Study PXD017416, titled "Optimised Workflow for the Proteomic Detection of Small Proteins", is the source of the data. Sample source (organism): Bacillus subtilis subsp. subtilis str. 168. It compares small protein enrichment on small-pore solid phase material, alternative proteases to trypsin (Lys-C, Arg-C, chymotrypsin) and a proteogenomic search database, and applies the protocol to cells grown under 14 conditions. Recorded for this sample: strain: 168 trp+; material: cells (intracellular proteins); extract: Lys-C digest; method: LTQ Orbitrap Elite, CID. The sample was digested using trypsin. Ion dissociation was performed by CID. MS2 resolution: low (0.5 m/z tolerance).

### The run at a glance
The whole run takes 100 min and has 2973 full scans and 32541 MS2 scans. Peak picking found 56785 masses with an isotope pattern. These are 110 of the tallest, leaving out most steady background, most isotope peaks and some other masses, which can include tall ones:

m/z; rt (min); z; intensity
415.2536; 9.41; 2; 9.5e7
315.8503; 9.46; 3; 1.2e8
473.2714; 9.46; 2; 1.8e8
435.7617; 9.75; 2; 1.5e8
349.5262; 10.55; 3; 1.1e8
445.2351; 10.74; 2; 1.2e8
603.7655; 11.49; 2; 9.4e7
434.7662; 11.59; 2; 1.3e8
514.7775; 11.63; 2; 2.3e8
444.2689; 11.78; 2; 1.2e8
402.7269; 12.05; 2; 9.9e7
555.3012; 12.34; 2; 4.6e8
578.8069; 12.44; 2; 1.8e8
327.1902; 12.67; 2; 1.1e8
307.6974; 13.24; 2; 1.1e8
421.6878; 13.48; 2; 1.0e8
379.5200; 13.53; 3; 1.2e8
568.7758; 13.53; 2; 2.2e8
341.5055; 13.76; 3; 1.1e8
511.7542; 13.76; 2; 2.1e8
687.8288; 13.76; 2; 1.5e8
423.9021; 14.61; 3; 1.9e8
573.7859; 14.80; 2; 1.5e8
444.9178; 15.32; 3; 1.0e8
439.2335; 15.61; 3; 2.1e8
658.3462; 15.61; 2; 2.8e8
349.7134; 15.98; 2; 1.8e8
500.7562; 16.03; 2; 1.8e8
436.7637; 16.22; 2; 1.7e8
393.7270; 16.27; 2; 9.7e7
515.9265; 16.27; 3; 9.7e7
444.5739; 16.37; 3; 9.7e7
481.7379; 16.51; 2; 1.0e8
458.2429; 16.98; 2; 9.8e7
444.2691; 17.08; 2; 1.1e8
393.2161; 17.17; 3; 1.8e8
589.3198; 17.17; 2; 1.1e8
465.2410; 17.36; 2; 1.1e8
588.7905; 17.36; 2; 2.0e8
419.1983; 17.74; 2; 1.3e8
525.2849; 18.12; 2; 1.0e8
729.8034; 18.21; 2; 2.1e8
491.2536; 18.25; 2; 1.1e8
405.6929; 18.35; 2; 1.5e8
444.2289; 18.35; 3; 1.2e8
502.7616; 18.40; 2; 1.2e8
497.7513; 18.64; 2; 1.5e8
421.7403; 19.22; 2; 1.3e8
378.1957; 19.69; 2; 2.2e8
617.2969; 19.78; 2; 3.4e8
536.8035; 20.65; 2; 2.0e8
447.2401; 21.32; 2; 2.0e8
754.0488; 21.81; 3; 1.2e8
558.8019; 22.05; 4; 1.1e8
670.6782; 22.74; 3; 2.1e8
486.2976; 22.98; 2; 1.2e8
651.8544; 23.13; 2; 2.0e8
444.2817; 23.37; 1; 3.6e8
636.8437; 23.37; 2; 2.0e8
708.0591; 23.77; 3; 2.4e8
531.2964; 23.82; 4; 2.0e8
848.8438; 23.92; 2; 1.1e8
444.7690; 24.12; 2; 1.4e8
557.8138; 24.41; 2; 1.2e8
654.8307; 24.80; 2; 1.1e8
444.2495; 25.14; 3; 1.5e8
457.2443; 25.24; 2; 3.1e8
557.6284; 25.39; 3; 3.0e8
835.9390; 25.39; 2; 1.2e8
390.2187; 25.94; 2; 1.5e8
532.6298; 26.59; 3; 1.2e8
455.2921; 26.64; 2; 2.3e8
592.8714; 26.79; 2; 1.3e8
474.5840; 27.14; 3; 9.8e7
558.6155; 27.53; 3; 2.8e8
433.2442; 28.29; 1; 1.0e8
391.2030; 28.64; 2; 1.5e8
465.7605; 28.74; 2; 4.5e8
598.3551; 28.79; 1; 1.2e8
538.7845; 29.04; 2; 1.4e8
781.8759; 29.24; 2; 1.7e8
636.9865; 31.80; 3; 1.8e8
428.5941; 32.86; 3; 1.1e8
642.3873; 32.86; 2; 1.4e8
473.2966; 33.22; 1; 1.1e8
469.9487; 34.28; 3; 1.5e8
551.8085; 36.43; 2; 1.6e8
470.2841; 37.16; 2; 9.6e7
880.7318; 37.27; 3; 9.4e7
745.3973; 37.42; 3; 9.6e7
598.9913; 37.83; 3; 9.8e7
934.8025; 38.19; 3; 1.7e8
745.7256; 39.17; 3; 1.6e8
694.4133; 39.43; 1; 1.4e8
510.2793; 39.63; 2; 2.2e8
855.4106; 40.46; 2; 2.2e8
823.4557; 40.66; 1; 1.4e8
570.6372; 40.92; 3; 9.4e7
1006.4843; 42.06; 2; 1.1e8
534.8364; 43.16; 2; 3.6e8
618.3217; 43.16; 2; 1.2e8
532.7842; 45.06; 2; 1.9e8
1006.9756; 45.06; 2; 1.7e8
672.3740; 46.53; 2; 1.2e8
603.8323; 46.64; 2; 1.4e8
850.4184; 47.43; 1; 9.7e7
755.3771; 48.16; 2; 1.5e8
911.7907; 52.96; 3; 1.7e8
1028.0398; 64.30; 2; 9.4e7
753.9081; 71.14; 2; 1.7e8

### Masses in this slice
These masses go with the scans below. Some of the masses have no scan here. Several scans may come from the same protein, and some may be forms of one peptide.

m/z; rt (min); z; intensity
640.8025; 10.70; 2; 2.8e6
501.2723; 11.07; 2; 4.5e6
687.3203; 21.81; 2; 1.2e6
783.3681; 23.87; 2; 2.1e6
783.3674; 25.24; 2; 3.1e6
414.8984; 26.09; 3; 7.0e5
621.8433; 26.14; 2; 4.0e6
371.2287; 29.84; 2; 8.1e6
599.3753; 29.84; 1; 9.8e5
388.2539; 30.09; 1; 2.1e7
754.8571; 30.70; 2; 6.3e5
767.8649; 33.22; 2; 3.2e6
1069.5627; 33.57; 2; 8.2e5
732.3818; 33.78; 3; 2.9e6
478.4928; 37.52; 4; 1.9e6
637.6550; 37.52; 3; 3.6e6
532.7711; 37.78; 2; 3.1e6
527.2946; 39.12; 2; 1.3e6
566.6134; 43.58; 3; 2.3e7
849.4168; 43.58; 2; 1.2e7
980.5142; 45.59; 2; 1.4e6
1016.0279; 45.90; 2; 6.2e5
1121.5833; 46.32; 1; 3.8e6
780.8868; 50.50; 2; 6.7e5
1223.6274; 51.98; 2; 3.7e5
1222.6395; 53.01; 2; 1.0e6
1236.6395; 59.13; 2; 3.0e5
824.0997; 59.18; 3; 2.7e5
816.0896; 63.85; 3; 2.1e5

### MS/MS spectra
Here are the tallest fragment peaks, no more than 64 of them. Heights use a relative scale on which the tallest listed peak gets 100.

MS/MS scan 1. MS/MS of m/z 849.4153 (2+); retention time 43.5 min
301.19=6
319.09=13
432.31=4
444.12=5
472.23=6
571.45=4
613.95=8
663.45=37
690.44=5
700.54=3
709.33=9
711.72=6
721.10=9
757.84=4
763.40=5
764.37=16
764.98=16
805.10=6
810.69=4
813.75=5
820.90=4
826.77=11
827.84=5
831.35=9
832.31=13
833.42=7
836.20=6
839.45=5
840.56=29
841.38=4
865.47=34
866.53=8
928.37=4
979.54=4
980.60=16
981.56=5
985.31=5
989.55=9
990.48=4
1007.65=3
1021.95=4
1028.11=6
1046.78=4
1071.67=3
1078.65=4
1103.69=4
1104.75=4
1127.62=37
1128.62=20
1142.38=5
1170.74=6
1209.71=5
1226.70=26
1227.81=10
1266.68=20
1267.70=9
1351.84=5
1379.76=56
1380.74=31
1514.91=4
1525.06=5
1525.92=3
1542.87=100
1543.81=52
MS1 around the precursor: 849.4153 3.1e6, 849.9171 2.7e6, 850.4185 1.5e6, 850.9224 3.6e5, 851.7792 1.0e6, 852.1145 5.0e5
Ranked matches:
  GISDVVFDRGGYLYH	0.99
From: Large ribosomal subunit protein uL18 (rplR, P46899)
Assignments:
- y2-H2O, 301.19
- y2, 319.09
- y3, 432.31
- b5, 472.23
- b6, 571.45
- y10^2+, 613.95
- y11^2+, 663.45
- b7-H2O, 700.54
- y6, 709.33
- y12^2+, 721.10
- y13^2+, 764.37
- y14^2+, 820.90
- b8, 833.42
- parent-H2O^2+, 840.56
- y7, 865.47
- y7 iso1, 866.53
- y8, 980.60
- y8 iso1, 981.56
- b9, 989.55
- b9 iso1, 990.48
- b11, 1103.69
- y9, 1127.62
- y9 iso1, 1128.62
- y10-NH3, 1209.71
- y10, 1226.70
- y10 iso1, 1227.81
- b12, 1266.68
- b12 iso1, 1267.70
- a13, 1351.84
- b13, 1379.76
- b13 iso1, 1380.74
- a14, 1514.91
- b14, 1542.87
- b14 iso1, 1543.81

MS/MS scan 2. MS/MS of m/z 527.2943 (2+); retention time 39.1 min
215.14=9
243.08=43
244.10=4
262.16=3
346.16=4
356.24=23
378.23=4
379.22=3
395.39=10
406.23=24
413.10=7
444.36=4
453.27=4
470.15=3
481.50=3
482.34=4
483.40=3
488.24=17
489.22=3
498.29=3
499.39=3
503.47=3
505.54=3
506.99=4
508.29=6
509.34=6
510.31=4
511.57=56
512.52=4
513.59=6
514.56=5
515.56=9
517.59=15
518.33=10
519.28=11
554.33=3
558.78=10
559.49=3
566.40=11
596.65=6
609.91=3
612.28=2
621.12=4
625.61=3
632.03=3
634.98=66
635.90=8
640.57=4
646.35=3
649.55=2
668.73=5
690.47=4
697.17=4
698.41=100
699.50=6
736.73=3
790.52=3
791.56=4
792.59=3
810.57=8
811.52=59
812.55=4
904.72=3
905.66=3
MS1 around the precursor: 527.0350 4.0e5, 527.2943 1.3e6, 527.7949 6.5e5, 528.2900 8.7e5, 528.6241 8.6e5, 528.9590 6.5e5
Ranked matches:
  LELPIPEDK	0.99
From: Adapter protein MecA 1 (mecA, P37958)
Assignments:
- a2, 215.14
- b2, 243.08
- y2, 262.16
- b3, 356.24
- y7^2+, 406.23
- b4, 453.27
- y4, 488.24
- y4 iso1, 489.22
- parent-H2O^2+, 518.33
- parent-NH3^2+, 519.28
- b5, 566.40
- y6, 698.41
- y6 iso1, 699.50
- y7, 811.52
- y7 iso1, 812.55

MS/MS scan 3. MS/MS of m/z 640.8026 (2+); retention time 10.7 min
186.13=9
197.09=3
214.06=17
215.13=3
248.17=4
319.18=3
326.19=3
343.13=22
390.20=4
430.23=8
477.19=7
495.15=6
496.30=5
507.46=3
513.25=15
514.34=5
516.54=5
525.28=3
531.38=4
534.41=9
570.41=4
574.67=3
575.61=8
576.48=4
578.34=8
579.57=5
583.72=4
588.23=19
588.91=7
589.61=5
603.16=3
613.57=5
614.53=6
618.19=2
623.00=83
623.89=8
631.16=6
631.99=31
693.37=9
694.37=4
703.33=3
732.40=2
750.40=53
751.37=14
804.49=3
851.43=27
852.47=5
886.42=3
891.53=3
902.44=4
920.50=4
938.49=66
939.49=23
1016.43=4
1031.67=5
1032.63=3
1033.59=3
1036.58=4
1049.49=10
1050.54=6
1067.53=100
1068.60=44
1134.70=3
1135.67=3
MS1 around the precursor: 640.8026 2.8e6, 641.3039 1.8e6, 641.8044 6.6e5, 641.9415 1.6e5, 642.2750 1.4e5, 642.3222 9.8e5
Ranked matches:
  NVESTGDTSAATK	0.99
From: Large ribosomal subunit protein uL18 (rplR, P46899)
Assignments:
- a2, 186.13
- b2-NH3, 197.09
- b2, 214.06
- y2, 248.17
- y3, 319.18
- b3-NH3, 326.19
- b3, 343.13
- y4, 390.20
- b4, 430.23
- y5, 477.19
- b5-H2O, 513.25
- b5, 531.38
- y11^2+, 534.41
- y6, 578.34
- b6, 588.23
- parent-H2O^2+, 631.99
- y7, 693.37
- y7 iso1, 694.37
- b7, 703.33
- y8-H2O, 732.40
- y8, 750.40
- y8 iso1, 751.37
- b8, 804.49
- y9, 851.43
- y9 iso1, 852.47
- b9, 891.53
- y10-H2O, 920.50
- y10, 938.49
- y10 iso1, 939.49
- b11-NH3, 1016.43
- b11, 1033.59
- y11-H2O, 1049.49
- y11, 1067.53
- y11 iso1, 1068.60

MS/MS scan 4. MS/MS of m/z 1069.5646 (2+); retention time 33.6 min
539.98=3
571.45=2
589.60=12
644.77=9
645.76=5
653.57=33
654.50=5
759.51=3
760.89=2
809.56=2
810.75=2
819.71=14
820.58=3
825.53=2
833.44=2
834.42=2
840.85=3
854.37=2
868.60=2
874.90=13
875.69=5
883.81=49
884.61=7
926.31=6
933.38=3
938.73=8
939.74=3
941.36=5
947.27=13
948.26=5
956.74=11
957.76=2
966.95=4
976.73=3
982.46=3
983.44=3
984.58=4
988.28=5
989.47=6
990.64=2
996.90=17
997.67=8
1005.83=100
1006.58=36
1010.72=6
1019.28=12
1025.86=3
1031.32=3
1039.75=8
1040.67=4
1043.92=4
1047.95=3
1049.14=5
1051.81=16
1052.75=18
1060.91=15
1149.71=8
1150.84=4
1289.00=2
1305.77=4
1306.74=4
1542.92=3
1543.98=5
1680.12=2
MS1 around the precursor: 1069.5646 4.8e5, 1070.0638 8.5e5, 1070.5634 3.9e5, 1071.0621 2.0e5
Relative to scan 1, this peptide measures about 440.30 Da heavier. Shared peaks include scan 1's b6, b8, b9 and b14. Shifted by that mass, divided by the ion's charge: scan 1's y2 to 759.51 (y6 here), y6 to 1149.71 (y10 here), y7 to 1305.77 (y11 here), y11^2+ to 883.81 (y15^2+ here), y13^2+ to 984.58 (y17^2+ here).
Ranked matches:
  GISDVVFDRGGYLYHGRVK	0.99
From: Large ribosomal subunit protein uL18 (rplR, P46899)
Assignments:
- b6, 571.45
- y11^2+, 653.57
- y6, 759.51
- b8, 833.44
- y15^2+, 883.81
- b17^2+, 947.27
- y17^2+, 984.58
- b9, 989.47
- b9 iso1, 990.64
- b18^2+, 996.90
- y10, 1149.71
- y10 iso1, 1150.84
- y11, 1305.77
- y11 iso1, 1306.74
- b14, 1542.92

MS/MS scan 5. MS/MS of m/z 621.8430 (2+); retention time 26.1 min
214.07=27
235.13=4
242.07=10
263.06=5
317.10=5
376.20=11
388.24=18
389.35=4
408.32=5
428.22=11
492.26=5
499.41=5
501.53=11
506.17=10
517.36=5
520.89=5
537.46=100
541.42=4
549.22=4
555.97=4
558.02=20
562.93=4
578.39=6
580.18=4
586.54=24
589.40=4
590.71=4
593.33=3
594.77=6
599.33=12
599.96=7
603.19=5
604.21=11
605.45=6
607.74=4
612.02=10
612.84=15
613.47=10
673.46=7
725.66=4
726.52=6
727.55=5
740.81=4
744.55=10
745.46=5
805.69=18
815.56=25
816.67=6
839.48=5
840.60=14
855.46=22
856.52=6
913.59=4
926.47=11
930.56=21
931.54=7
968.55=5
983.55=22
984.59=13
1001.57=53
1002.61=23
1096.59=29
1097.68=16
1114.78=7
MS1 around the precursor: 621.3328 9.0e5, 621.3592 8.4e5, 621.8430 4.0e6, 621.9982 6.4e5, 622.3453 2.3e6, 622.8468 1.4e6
Ranked matches:
  (cam)-ALADAAREAGLK	0.85
From: Large ribosomal subunit protein uL18 (rplR, P46899)
Assignments:
- a2, 214.07
- y3, 317.10
- y4, 388.24
- y4 iso1, 389.35
- y8^2+, 408.32
- b4, 428.22
- y10^2+, 501.53
- y5, 517.36
- y11^2+, 558.02
- parent-H2O^2+, 612.84
- y6, 673.46
- y7, 744.55
- y7 iso1, 745.46
- y8, 815.56
- y8 iso1, 816.67
- b8, 855.46
- b8 iso1, 856.52
- y9-NH3, 913.59
- b9, 926.47
- y9, 930.56
- y9 iso1, 931.54
- b10, 983.55
- b10 iso1, 984.59
- y10, 1001.57
- y10 iso1, 1002.61
- b11, 1096.59
- b11 iso1, 1097.68
- y11, 1114.78

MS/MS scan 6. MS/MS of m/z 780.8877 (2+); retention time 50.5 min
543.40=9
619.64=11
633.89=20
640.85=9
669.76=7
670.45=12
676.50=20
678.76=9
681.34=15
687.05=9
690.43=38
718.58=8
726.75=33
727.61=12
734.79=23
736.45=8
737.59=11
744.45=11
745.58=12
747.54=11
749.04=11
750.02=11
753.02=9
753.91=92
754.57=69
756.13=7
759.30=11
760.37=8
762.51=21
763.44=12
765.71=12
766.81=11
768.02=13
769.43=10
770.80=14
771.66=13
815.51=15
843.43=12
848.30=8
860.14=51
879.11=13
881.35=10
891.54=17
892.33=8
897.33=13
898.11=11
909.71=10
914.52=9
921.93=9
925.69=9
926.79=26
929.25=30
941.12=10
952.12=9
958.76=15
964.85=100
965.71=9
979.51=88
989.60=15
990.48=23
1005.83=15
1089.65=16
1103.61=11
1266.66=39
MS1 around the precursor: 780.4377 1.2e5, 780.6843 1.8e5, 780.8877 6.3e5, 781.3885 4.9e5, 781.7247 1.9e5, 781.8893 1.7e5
Compared with scan 1, the neutral mass is about 137.06 Da lighter. Shared peaks include scan 1's b9, b11 and b12. Shifted by that mass: that scan's y8 to 843.43 (y7 here), y9 to 990.48 (y8 here), y10 to 1089.65 (y9 here).
Ranked matches:
  GISDVVFDRGGYLY	0.75
From: Large ribosomal subunit protein uL18 (rplR, P46899), if the peptide is right
Assignments:
- a6, 543.40
- b7, 718.58
- b8-H2O, 815.51
- y7, 843.43
- b9, 989.60
- y8, 990.48
- y9, 1089.65
- b11, 1103.61
- b12, 1266.66

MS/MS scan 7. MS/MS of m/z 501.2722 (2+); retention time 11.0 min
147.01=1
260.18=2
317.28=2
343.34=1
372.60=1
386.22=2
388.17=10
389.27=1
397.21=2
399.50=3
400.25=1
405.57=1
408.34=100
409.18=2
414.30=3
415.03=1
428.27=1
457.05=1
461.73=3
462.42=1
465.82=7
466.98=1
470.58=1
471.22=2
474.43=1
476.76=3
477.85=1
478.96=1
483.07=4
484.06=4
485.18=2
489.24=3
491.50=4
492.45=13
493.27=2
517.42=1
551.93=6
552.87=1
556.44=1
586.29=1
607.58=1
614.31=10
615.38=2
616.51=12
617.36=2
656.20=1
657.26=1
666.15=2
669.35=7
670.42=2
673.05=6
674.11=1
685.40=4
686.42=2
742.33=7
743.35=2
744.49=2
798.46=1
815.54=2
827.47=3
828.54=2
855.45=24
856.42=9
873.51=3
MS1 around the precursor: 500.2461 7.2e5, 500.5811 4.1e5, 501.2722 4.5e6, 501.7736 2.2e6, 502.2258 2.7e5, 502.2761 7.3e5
Compared with scan 5, this peptide measures about 241.14 Da lighter. The peaks in common include scan 5's y3, y4 and y8^2+. Moved by the same mass: scan 5's b8 to 614.31 (b6 here), b9 to 685.40 (b7 here), b10 to 742.33 (b8 here), b11 to 855.45 (b9 here).
Ranked matches:
  ADAAREAGLK	0.99
From: Large ribosomal subunit protein uL18 (rplR, P46899)
Assignments:
- y3, 317.28
- y4, 388.17
- y4 iso1, 389.27
- y8^2+, 408.34
- y9^2+, 465.82
- b5, 485.18
- parent-H2O^2+, 492.45
- b6, 614.31
- b6 iso1, 615.38
- b7, 685.40
- b7 iso1, 686.42
- b8, 742.33
- b8 iso1, 743.35
- a9, 827.47
- b9, 855.45
- b9 iso1, 856.42

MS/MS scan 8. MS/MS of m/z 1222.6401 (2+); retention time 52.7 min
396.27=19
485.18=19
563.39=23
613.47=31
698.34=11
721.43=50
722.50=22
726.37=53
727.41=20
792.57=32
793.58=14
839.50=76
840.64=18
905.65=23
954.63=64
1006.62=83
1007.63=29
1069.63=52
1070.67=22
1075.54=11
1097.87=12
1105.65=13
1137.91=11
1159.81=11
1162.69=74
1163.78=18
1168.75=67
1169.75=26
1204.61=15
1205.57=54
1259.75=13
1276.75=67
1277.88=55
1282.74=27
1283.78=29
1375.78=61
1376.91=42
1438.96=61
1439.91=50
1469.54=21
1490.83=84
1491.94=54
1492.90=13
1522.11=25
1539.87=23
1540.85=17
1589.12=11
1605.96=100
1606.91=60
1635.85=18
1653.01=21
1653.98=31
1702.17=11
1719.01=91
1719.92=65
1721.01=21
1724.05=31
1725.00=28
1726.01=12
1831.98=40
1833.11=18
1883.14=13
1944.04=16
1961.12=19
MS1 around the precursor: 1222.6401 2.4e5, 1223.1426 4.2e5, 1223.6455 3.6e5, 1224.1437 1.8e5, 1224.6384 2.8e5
Ranked matches:
  HIYAQIIDDVNGVTLASASTLDK	0.99
From: Large ribosomal subunit protein uL18 (rplR, P46899)
Assignments:
- b3-H2O, 396.27
- b4, 485.18
- y5, 563.39
- b5, 613.47
- a6, 698.34
- y7, 721.43
- y7 iso1, 722.50
- b6, 726.37
- b6 iso1, 727.41
- y8, 792.57
- y8 iso1, 793.58
- b7, 839.50
- b7 iso1, 840.64
- y9, 905.65
- b8, 954.63
- y10, 1006.62
- y10 iso1, 1007.63
- b9, 1069.63
- b9 iso1, 1070.67
- y21^2+, 1097.87
- y11, 1105.65
- y12, 1162.69
- y12 iso1, 1163.78
- b10, 1168.75
- b10 iso1, 1169.75
- y13-NH3, 1259.75
- y13, 1276.75
- y13 iso1, 1277.88
- b11, 1282.74
- y14, 1375.78
- y14 iso1, 1376.91
- b13, 1438.96
- b13 iso1, 1439.91
- y15, 1490.83
- y15 iso1, 1491.94
- b14, 1539.87
- b14 iso1, 1540.85
- y16, 1605.96
- y16 iso1, 1606.91
- b15-NH3, 1635.85
- b15, 1653.01
- y17, 1719.01
- y17 iso1, 1719.92
- b16, 1724.05
- b16 iso1, 1725.00
- y18, 1831.98
- y18 iso1, 1833.11

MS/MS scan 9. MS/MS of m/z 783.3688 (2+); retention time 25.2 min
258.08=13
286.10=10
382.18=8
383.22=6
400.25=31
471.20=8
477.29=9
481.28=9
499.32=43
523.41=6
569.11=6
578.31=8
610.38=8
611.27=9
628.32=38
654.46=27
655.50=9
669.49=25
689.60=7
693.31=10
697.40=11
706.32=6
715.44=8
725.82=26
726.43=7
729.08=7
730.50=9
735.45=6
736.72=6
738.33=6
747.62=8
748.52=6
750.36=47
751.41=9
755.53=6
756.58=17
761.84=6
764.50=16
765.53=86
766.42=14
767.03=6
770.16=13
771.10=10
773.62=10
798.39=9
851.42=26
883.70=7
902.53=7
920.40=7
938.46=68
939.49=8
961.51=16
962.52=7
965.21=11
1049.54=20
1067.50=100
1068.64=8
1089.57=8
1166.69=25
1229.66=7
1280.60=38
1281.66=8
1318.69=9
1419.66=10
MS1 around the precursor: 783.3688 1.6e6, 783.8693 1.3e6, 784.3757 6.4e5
Ranked matches:
  (cam)-DLNVESTGDTSAATK	0.25
  D(cam)LNVESTGDTSAATK	0.20
From: Large ribosomal subunit protein uL18 (rplR, P46899), if the peptide is right
Assignments for the leading candidate:
- a2, 258.08
- b2, 286.10
- b3-H2O, 382.18
- b3, 400.25
- a4, 471.20
- y5, 477.29
- b4-H2O, 481.28
- b4, 499.32
- y6, 578.31
- b5-H2O, 610.38
- b5-NH3, 611.27
- b5, 628.32
- y7, 693.31
- b6-H2O or y14^2+, 697.40
- b6, 715.44
- y8, 750.36
- y8 iso1, 751.41
- b7-H2O, 798.39
- y9, 851.42
- y10-H2O, 920.40
- y10, 938.46
- y10 iso1, 939.49
- y11-H2O, 1049.54
- y11, 1067.50
- y11 iso1, 1068.64
- b10, 1089.57
- y12, 1166.69
- b12-H2O, 1229.66
- y13, 1280.60
- y13 iso1, 1281.66
- b13, 1318.69
- b14, 1419.66

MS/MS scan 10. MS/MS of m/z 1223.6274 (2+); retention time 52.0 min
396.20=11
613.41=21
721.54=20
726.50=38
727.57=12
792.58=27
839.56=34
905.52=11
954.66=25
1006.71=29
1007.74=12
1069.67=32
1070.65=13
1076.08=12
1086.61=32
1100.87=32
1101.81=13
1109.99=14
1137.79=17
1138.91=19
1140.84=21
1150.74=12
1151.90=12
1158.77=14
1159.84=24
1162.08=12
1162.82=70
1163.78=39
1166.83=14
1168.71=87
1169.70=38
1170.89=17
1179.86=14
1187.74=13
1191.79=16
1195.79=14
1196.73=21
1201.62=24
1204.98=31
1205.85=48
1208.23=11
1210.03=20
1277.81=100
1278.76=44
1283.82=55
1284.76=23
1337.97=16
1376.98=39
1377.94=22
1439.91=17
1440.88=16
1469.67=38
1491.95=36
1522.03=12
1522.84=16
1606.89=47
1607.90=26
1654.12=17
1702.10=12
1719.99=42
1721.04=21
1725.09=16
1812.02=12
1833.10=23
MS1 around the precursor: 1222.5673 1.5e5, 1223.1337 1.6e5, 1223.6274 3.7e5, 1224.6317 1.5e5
Ranked matches:
  HIYAQIIDDVN(deam)GVTLASASTLDK with an M+1 precursor	0.90
From: Large ribosomal subunit protein uL18 (rplR, P46899)
Assignments:
- b5, 613.41
- y7, 721.54
- b6, 726.50
- b6 iso1, 727.57
- y8, 792.58
- b7, 839.56
- y9, 905.52
- b8, 954.66
- y10, 1006.71
- y10 iso1, 1007.74
- b9, 1069.67
- b9 iso1, 1070.65
- a10, 1140.84
- b10-H2O, 1150.74
- y12, 1162.82
- y12 iso1, 1163.78
- b10, 1168.71
- b10 iso1, 1169.70
- y13, 1277.81
- y13 iso1, 1278.76
- b11, 1283.82
- b11 iso1, 1284.76
- y14, 1376.98
- y14 iso1, 1377.94
- b13, 1439.91
- b13 iso1, 1440.88
- y15, 1491.95
- b14-H2O, 1522.84
- y16, 1606.89
- y16 iso1, 1607.90
- b15, 1654.12
- y17, 1719.99
- y17 iso1, 1721.04
- b16, 1725.09
- b17, 1812.02
- y18, 1833.10

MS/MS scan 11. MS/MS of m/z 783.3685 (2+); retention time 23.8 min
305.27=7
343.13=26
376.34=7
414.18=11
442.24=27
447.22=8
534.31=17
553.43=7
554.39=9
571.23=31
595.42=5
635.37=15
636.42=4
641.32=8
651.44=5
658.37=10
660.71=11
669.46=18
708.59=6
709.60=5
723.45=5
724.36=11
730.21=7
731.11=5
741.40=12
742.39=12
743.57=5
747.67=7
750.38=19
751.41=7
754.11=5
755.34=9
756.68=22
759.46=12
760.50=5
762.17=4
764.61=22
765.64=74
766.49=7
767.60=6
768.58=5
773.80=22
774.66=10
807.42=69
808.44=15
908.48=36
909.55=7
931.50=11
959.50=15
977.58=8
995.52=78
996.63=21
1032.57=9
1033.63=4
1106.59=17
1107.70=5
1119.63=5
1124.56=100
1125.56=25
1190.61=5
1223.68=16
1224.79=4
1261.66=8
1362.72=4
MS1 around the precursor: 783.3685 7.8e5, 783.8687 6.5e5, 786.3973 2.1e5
Ranked matches: no reliable match

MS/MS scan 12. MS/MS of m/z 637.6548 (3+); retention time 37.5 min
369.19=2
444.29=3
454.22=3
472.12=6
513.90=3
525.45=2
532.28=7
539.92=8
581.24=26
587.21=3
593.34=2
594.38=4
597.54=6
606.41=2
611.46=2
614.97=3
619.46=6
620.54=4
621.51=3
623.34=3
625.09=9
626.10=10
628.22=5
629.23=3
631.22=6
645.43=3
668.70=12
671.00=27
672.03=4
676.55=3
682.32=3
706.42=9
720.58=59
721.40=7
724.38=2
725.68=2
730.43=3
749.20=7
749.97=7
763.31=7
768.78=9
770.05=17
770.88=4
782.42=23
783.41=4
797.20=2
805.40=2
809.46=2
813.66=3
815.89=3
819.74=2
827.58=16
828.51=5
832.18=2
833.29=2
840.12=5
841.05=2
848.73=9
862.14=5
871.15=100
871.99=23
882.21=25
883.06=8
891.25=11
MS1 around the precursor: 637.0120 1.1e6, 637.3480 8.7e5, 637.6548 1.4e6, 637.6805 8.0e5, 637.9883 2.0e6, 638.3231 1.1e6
Compared with scan 1, this peptide measures about 213.13 Da heavier. Shifted by that mass, divided by the ion's charge: that scan's y2 to 532.28 (y4 here), y3 to 645.43 (y5 here), y10^2+ to 720.58 (y12^2+ here), y11^2+ to 770.05 (y13^2+ here), y12^2+ to 827.58 (y14^2+ here).
Ranked matches:
  GISDVVFDRGGYLYHGR	0.99
From: Large ribosomal subunit protein uL18 (rplR, P46899)
Assignments:
- y3, 369.19
- y4, 532.28
- y9^2+, 539.92
- y15^3+, 581.24
- b12-H2O^2+, 625.09
- y5, 645.43
- y11^2+, 671.00
- y12^2+, 720.58
- y13^2+, 770.05
- y14^2+, 827.58
- y15^2+, 871.15

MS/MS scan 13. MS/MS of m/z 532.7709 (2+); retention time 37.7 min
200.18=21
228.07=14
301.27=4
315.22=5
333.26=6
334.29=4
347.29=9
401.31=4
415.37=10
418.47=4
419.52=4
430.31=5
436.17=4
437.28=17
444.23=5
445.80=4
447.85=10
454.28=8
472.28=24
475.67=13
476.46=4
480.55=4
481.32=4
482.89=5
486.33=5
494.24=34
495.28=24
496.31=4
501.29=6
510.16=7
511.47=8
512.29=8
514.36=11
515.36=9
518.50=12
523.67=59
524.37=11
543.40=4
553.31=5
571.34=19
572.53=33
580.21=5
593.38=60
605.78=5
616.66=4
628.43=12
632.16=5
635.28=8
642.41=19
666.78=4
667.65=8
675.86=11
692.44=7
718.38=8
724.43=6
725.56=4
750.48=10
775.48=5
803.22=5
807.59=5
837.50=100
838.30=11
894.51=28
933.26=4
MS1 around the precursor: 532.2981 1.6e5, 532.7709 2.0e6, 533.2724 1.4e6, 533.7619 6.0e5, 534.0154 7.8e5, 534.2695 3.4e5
Compared with scan 1, the neutral mass is about 633.29 Da lighter. Recurring here: that scan's b5 and b6. Shifted by that mass, divided by the ion's charge: scan 1's y8 to 347.29 (y2 here), y9 to 494.24 (y3 here), y10 to 593.38 (y4 here), y13^2+ to 447.85 (y7^2+ here).
Ranked matches:
  GISDVVFD(cam)R	0.70
From: Large ribosomal subunit protein uL18 (rplR, P46899), if the peptide is right
Assignments:
- y2, 347.29
- y7^2+, 447.85
- b5-H2O, 454.28
- b5, 472.28
- y3, 494.24
- parent-H2O^2+, 523.67
- a6, 543.40
- b6-H2O, 553.31
- b6, 571.34
- y4, 593.38
- y5, 692.44
- b7, 718.38
- y6, 807.59
- y7, 894.51

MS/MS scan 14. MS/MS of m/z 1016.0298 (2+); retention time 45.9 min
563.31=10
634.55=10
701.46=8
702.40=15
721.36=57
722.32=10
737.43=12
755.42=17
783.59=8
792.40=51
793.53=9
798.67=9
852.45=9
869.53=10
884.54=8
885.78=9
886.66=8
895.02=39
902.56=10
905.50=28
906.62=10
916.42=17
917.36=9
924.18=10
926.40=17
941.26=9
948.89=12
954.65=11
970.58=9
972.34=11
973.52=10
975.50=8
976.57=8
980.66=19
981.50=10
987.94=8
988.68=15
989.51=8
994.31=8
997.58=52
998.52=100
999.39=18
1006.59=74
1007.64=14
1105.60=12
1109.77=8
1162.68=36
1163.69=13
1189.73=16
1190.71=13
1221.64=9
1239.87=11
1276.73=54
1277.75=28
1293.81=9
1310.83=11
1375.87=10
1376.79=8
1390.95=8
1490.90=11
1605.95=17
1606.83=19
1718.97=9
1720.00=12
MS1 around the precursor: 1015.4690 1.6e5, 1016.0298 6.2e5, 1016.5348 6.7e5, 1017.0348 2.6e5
Relative to scan 8, this peptide measures about 413.22 Da lighter. The peaks in common include that scan's y10, y11, y12, y13, y14, y15, y16 and y17. Shifted by that mass: scan 8's b10 to 755.42 (b7 here), b11 to 869.53 (b8 here), b16 to 1310.83 (b13 here).
Ranked matches:
  AQIIDDVNGVTLASASTLDK	0.99
From: Large ribosomal subunit protein uL18 (rplR, P46899)
Assignments:
- y5, 563.31
- y7, 721.36
- y7 iso1, 722.32
- b7-H2O, 737.43
- b7, 755.42
- y8, 792.40
- y8 iso1, 793.53
- b8-NH3, 852.45
- b8, 869.53
- y9, 905.50
- y9 iso1, 906.62
- y18^2+, 916.42
- b9, 926.40
- y19^2+, 980.66
- a10, 997.58
- y10, 1006.59
- y10 iso1, 1007.64
- y11, 1105.60
- y12, 1162.68
- y12 iso1, 1163.69
- b12-H2O, 1221.64
- y13, 1276.73
- y13 iso1, 1277.75
- b13, 1310.83
- y14, 1375.87
- y14 iso1, 1376.79
- y15, 1490.90
- y16, 1605.95
- y16 iso1, 1606.83
- y17, 1718.97
- y17 iso1, 1720.00

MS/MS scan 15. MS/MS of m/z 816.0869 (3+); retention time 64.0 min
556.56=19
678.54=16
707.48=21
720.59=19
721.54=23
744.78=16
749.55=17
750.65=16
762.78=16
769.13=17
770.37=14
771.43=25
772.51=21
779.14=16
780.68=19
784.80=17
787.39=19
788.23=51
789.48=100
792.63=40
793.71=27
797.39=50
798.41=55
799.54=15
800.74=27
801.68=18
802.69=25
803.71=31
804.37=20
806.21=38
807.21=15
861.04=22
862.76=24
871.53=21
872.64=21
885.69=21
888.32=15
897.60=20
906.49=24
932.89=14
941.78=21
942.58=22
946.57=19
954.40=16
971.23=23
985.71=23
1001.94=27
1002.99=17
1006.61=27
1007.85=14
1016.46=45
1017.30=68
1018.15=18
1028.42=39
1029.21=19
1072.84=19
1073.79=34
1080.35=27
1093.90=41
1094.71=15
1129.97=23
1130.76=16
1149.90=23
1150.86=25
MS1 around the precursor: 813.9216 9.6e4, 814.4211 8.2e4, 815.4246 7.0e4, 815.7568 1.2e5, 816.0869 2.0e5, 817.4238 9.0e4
Ranked matches: none found

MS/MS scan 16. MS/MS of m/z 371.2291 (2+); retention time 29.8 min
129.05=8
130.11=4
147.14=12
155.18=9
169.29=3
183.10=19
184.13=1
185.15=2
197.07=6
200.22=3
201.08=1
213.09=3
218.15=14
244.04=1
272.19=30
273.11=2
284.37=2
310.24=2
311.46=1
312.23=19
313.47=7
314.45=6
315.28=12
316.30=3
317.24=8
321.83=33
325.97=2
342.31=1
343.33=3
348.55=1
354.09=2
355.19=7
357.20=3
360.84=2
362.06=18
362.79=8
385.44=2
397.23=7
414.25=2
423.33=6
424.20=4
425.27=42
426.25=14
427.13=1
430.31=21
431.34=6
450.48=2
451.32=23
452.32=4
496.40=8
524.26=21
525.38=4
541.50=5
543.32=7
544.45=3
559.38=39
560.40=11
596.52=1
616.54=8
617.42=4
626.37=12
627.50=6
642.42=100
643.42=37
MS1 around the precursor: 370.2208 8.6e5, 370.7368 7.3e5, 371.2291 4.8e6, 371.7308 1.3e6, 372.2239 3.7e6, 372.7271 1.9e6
Ranked matches:
  (+26)-VGELVAK	0.70
From: Large ribosomal subunit protein uL18 (rplR, P46899), if the peptide is right
Assignments:
- y1-H2O, 129.05
- y1, 147.14
- a2, 155.18
- b2, 183.10
- y2-H2O, 200.22
- y2, 218.15
- b3, 312.23
- y3, 317.24
- parent-H2O^2+, 362.06
- a4, 397.23
- b4, 425.27
- b4 iso1, 426.25
- y4, 430.31
- y4 iso1, 431.34
- b5, 524.26
- b5 iso1, 525.38
- y5, 559.38
- y5 iso1, 560.40
- y6, 616.54
- y6 iso1, 617.42

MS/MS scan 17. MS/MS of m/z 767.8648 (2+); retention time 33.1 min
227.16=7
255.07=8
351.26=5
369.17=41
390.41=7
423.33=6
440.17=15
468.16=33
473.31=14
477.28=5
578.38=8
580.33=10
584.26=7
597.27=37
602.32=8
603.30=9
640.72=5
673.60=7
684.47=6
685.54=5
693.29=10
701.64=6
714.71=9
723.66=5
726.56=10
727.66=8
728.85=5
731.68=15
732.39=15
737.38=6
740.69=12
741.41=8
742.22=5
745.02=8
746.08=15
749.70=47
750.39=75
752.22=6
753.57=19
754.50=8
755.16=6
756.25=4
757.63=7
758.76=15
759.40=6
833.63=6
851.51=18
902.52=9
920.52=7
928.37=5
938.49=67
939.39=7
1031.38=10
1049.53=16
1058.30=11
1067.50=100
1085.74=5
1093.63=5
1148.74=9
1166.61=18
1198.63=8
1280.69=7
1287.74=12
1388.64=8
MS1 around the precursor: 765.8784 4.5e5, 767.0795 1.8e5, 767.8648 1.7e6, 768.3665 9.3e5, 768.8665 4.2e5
Compared with scan 3, this peptide measures about 254.12 Da heavier. Shared peaks include scan 3's y4, y5, y6, y7, y8, y9, y10 and y11. Shifted by that mass: that scan's b2 to 468.16 (b4 here), b3 to 597.27 (b5 here), b4 to 684.47 (b6 here), b11 to 1287.74 (b13 here).
Ranked matches:
  (+26)-DLNVESTGDTSAATK	0.90
From: Large ribosomal subunit protein uL18 (rplR, P46899)
Assignments:
- a2, 227.16
- b2, 255.07
- b3-H2O, 351.26
- b3, 369.17
- y4, 390.41
- a4, 440.17
- b4, 468.16
- y5, 477.28
- y6, 578.38
- b5-NH3, 580.33
- b5, 597.27
- b6, 684.47
- y7, 693.29
- y8-H2O, 732.39
- y8, 750.39
- parent-H2O^2+, 758.76
- y9, 851.51
- y10-H2O, 920.52
- y10, 938.49
- y11-H2O, 1049.53
- y11, 1067.50
- y12, 1166.61
- b12-H2O, 1198.63
- y13, 1280.69
- b13, 1287.74
- b14, 1388.64

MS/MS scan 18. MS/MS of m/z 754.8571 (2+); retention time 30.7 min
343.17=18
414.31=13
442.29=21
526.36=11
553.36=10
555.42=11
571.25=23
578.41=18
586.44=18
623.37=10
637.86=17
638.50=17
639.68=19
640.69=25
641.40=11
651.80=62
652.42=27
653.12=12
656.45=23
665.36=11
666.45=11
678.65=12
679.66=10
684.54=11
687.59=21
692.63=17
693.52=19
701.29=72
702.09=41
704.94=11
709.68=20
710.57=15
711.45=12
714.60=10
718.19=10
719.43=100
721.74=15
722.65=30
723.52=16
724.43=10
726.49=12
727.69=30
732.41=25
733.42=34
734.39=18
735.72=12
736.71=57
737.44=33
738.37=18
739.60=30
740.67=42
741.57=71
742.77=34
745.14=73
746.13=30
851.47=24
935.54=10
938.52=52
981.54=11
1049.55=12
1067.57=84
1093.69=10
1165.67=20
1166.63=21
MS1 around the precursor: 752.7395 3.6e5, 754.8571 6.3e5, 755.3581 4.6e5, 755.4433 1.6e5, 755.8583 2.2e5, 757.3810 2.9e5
Against scan 17, this peptide measures about 26.02 Da lighter. Recurring here: scan 17's y6, y7, y9, y10, y11 and y12. Shifted by that mass: that scan's b3 to 343.17, b4 to 442.29, b5 to 571.25.
Ranked matches:
  DLNVESTGDTSAATK	0.99
From: Large ribosomal subunit protein uL18 (rplR, P46899)
Assignments:
- b3, 343.17
- a4, 414.31
- b4, 442.29
- b5-H2O, 553.36
- b5, 571.25
- y6, 578.41
- y7, 693.52
- y8-H2O, 732.41
- y9, 851.47
- y10, 938.52
- y11-H2O, 1049.55
- y11, 1067.57
- y12, 1166.63

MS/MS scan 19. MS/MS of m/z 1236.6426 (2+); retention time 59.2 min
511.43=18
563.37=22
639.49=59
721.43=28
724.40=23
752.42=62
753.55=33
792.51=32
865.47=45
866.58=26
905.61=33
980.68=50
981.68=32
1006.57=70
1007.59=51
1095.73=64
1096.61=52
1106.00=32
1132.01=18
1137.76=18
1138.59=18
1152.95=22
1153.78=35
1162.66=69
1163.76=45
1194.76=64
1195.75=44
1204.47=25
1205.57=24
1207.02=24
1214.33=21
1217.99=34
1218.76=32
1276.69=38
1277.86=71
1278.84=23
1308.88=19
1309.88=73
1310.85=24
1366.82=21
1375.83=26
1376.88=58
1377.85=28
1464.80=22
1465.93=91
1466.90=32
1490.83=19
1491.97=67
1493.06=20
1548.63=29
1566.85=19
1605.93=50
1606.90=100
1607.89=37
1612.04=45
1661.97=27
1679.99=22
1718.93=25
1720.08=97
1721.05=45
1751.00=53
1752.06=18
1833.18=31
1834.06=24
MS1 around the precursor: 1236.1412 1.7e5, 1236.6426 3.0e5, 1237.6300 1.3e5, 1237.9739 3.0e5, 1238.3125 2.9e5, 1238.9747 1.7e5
Relative to scan 8, the neutral mass is about 28.00 Da heavier. The peaks in common include scan 8's y9, y10, y12, y13, y14, y15, y16 and y17.
Ranked matches:
  (fo)-HIYAQIIDDVNGVTLASASTLDK	0.85
From: Large ribosomal subunit protein uL18 (rplR, P46899)
Assignments:
- y5, 563.37
- y7, 721.43
- y8, 792.51
- y9, 905.61
- y19^2+, 980.68
- y10, 1006.57
- y10 iso1, 1007.59
- y12, 1162.66
- y12 iso1, 1163.76
- y13, 1276.69
- y14, 1375.83
- y15, 1490.83
- y16, 1605.93
- y17, 1718.93

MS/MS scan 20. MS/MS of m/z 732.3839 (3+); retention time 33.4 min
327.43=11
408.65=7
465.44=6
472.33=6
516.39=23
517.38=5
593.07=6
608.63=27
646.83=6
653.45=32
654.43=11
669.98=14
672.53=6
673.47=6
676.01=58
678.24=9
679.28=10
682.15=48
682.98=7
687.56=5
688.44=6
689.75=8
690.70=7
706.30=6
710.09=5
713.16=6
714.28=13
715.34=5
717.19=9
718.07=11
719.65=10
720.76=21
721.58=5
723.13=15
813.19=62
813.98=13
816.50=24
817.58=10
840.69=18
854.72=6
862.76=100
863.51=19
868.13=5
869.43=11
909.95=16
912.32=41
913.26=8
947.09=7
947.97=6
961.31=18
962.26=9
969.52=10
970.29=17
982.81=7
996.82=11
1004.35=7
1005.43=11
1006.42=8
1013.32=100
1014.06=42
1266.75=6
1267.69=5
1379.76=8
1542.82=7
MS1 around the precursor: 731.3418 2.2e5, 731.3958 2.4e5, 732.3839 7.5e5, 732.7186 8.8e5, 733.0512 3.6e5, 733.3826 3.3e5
Ranked matches: none found

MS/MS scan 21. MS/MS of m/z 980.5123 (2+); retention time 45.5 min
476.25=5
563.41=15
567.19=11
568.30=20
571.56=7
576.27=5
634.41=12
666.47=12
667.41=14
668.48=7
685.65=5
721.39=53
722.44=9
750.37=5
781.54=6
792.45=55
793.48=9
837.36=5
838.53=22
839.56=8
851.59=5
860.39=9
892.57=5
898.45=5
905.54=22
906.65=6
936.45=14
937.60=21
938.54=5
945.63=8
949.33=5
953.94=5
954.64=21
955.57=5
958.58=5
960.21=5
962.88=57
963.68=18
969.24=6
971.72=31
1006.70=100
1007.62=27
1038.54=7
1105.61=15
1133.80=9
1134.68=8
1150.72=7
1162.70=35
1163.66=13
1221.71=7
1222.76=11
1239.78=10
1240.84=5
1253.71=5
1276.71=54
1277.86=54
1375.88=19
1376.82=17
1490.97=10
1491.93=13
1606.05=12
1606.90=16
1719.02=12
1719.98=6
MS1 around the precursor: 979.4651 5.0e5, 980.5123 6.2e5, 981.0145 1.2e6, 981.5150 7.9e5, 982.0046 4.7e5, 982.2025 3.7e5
Compared with scan 14, the neutral mass is about 71.04 Da lighter. The peaks in common include scan 14's y10, y11, y12, y13, y14, y15, y16 and y17. Shifted by that mass: that scan's b13 to 1239.78 (b12 here).
Ranked matches:
  QIIDDVNGVTLASASTLDK	0.99
From: Large ribosomal subunit protein uL18 (rplR, P46899)
Assignments:
- y4, 476.25
- y5, 563.41
- b5-H2O, 567.19
- b5-NH3, 568.30
- y6, 634.41
- b6-H2O, 666.47
- b6-NH3, 667.41
- b6-NH3 iso1, 668.48
- y7, 721.39
- y7 iso1, 722.44
- b7-NH3, 781.54
- y8, 792.45
- y8 iso1, 793.48
- b8-H2O, 837.36
- b8-NH3, 838.53
- b8-NH3 iso1, 839.56
- y9, 905.54
- y9 iso1, 906.65
- b9-H2O, 936.45
- b9-NH3, 937.60
- b9-NH3 iso1, 938.54
- b9, 954.64
- b9 iso1, 955.57
- parent-H2O^2+, 971.72
- y10, 1006.70
- y10 iso1, 1007.62
- b10-NH3, 1038.54
- y11, 1105.61
- b11-H2O, 1150.72
- y12, 1162.70
- y12 iso1, 1163.66
- b12-H2O, 1221.71
- b12-NH3, 1222.76
- b12, 1239.78
- b12 iso1, 1240.84
- y13, 1276.71
- y13 iso1, 1277.86
- y14, 1375.88
- y14 iso1, 1376.82
- y15, 1490.97
- y16, 1606.05
- y17, 1719.02
- y17 iso1, 1719.98

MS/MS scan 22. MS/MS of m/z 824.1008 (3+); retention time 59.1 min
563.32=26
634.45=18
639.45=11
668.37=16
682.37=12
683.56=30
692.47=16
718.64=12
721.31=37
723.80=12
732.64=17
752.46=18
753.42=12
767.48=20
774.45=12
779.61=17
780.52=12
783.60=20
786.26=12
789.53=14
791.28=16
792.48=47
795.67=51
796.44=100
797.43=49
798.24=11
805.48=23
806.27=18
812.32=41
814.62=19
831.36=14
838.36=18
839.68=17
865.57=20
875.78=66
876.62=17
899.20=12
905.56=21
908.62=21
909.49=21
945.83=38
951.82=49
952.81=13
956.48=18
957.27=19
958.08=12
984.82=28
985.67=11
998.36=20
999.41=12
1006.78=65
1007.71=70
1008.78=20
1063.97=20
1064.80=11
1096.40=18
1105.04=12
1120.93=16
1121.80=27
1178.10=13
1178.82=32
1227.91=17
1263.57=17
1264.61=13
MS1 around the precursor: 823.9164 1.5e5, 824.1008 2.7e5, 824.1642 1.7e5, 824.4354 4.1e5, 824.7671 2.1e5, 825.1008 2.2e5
Against scan 8, the neutral mass is about 26.01 Da heavier. Shared peaks include scan 8's y5, y7, y8, y9 and y10. Shifted by that mass: that scan's b6 to 752.46, b7 to 865.57.
Ranked matches:
  (+26)-HIYAQIIDDVNGVTLASASTLDK	0.75
From: Large ribosomal subunit protein uL18 (rplR, P46899), if the peptide is right
Assignments:
- y5, 563.32
- y6, 634.45
- b12^2+, 683.56
- y7, 721.31
- b6, 752.46
- y8-H2O or b14-H2O^2+, 774.45
- b14^2+, 783.60
- y8, 792.48
- b7, 865.57
- b16^2+, 875.78
- y9, 905.56
- b19^2+, 998.36
- y10, 1006.78

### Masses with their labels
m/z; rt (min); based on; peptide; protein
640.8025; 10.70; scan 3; NVESTGDTSAATK; rplR
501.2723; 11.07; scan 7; ADAAREAGLK; rplR
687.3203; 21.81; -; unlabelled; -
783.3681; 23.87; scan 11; unlabelled; -
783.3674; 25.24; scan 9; (cam)-DLNVESTGDTSAATK (only a guess); rplR, if the peptide is right
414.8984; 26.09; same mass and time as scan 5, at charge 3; (cam)-ALADAAREAGLK; rplR
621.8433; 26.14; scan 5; (cam)-ALADAAREAGLK; rplR
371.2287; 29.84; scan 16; (+26)-VGELVAK (uncertain); rplR, if the peptide is right
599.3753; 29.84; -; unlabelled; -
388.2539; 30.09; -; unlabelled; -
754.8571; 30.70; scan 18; DLNVESTGDTSAATK; rplR
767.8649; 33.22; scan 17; (+26)-DLNVESTGDTSAATK; rplR
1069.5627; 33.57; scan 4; GISDVVFDRGGYLYHGRVK; rplR
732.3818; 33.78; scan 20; unlabelled; -
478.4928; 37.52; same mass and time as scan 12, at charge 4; GISDVVFDRGGYLYHGR; rplR
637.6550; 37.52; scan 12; GISDVVFDRGGYLYHGR; rplR
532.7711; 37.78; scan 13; GISDVVFD(cam)R (uncertain); rplR, if the peptide is right
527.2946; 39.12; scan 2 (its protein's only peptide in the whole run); LELPIPEDK; mecA (rests on one peptide)
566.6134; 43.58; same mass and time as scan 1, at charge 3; GISDVVFDRGGYLYH; rplR
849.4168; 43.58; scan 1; GISDVVFDRGGYLYH; rplR
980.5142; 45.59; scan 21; QIIDDVNGVTLASASTLDK; rplR
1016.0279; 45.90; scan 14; AQIIDDVNGVTLASASTLDK; rplR
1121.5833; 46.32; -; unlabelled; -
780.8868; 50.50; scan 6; GISDVVFDRGGYLY (uncertain); rplR, if the peptide is right
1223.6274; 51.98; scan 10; HIYAQIIDDVN(deam)GVTLASASTLDK with an M+1 precursor; rplR
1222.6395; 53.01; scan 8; HIYAQIIDDVNGVTLASASTLDK; rplR
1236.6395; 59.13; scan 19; (fo)-HIYAQIIDDVNGVTLASASTLDK; rplR
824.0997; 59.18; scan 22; (+26)-HIYAQIIDDVNGVTLASASTLDK (uncertain); rplR, if the peptide is right
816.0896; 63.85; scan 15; unlabelled; -

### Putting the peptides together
- Scans 1, 3, 4, 5, 7, 8, 10, 12, 14, 17, 18, 19 and 21: 10 peptides of Large ribosomal subunit protein uL18 (rplR, P46899). These scans cover residues 39-76 and 89-119 of its 120 residues. Scans 6, 9, 13, 16 and 22 may belong here too.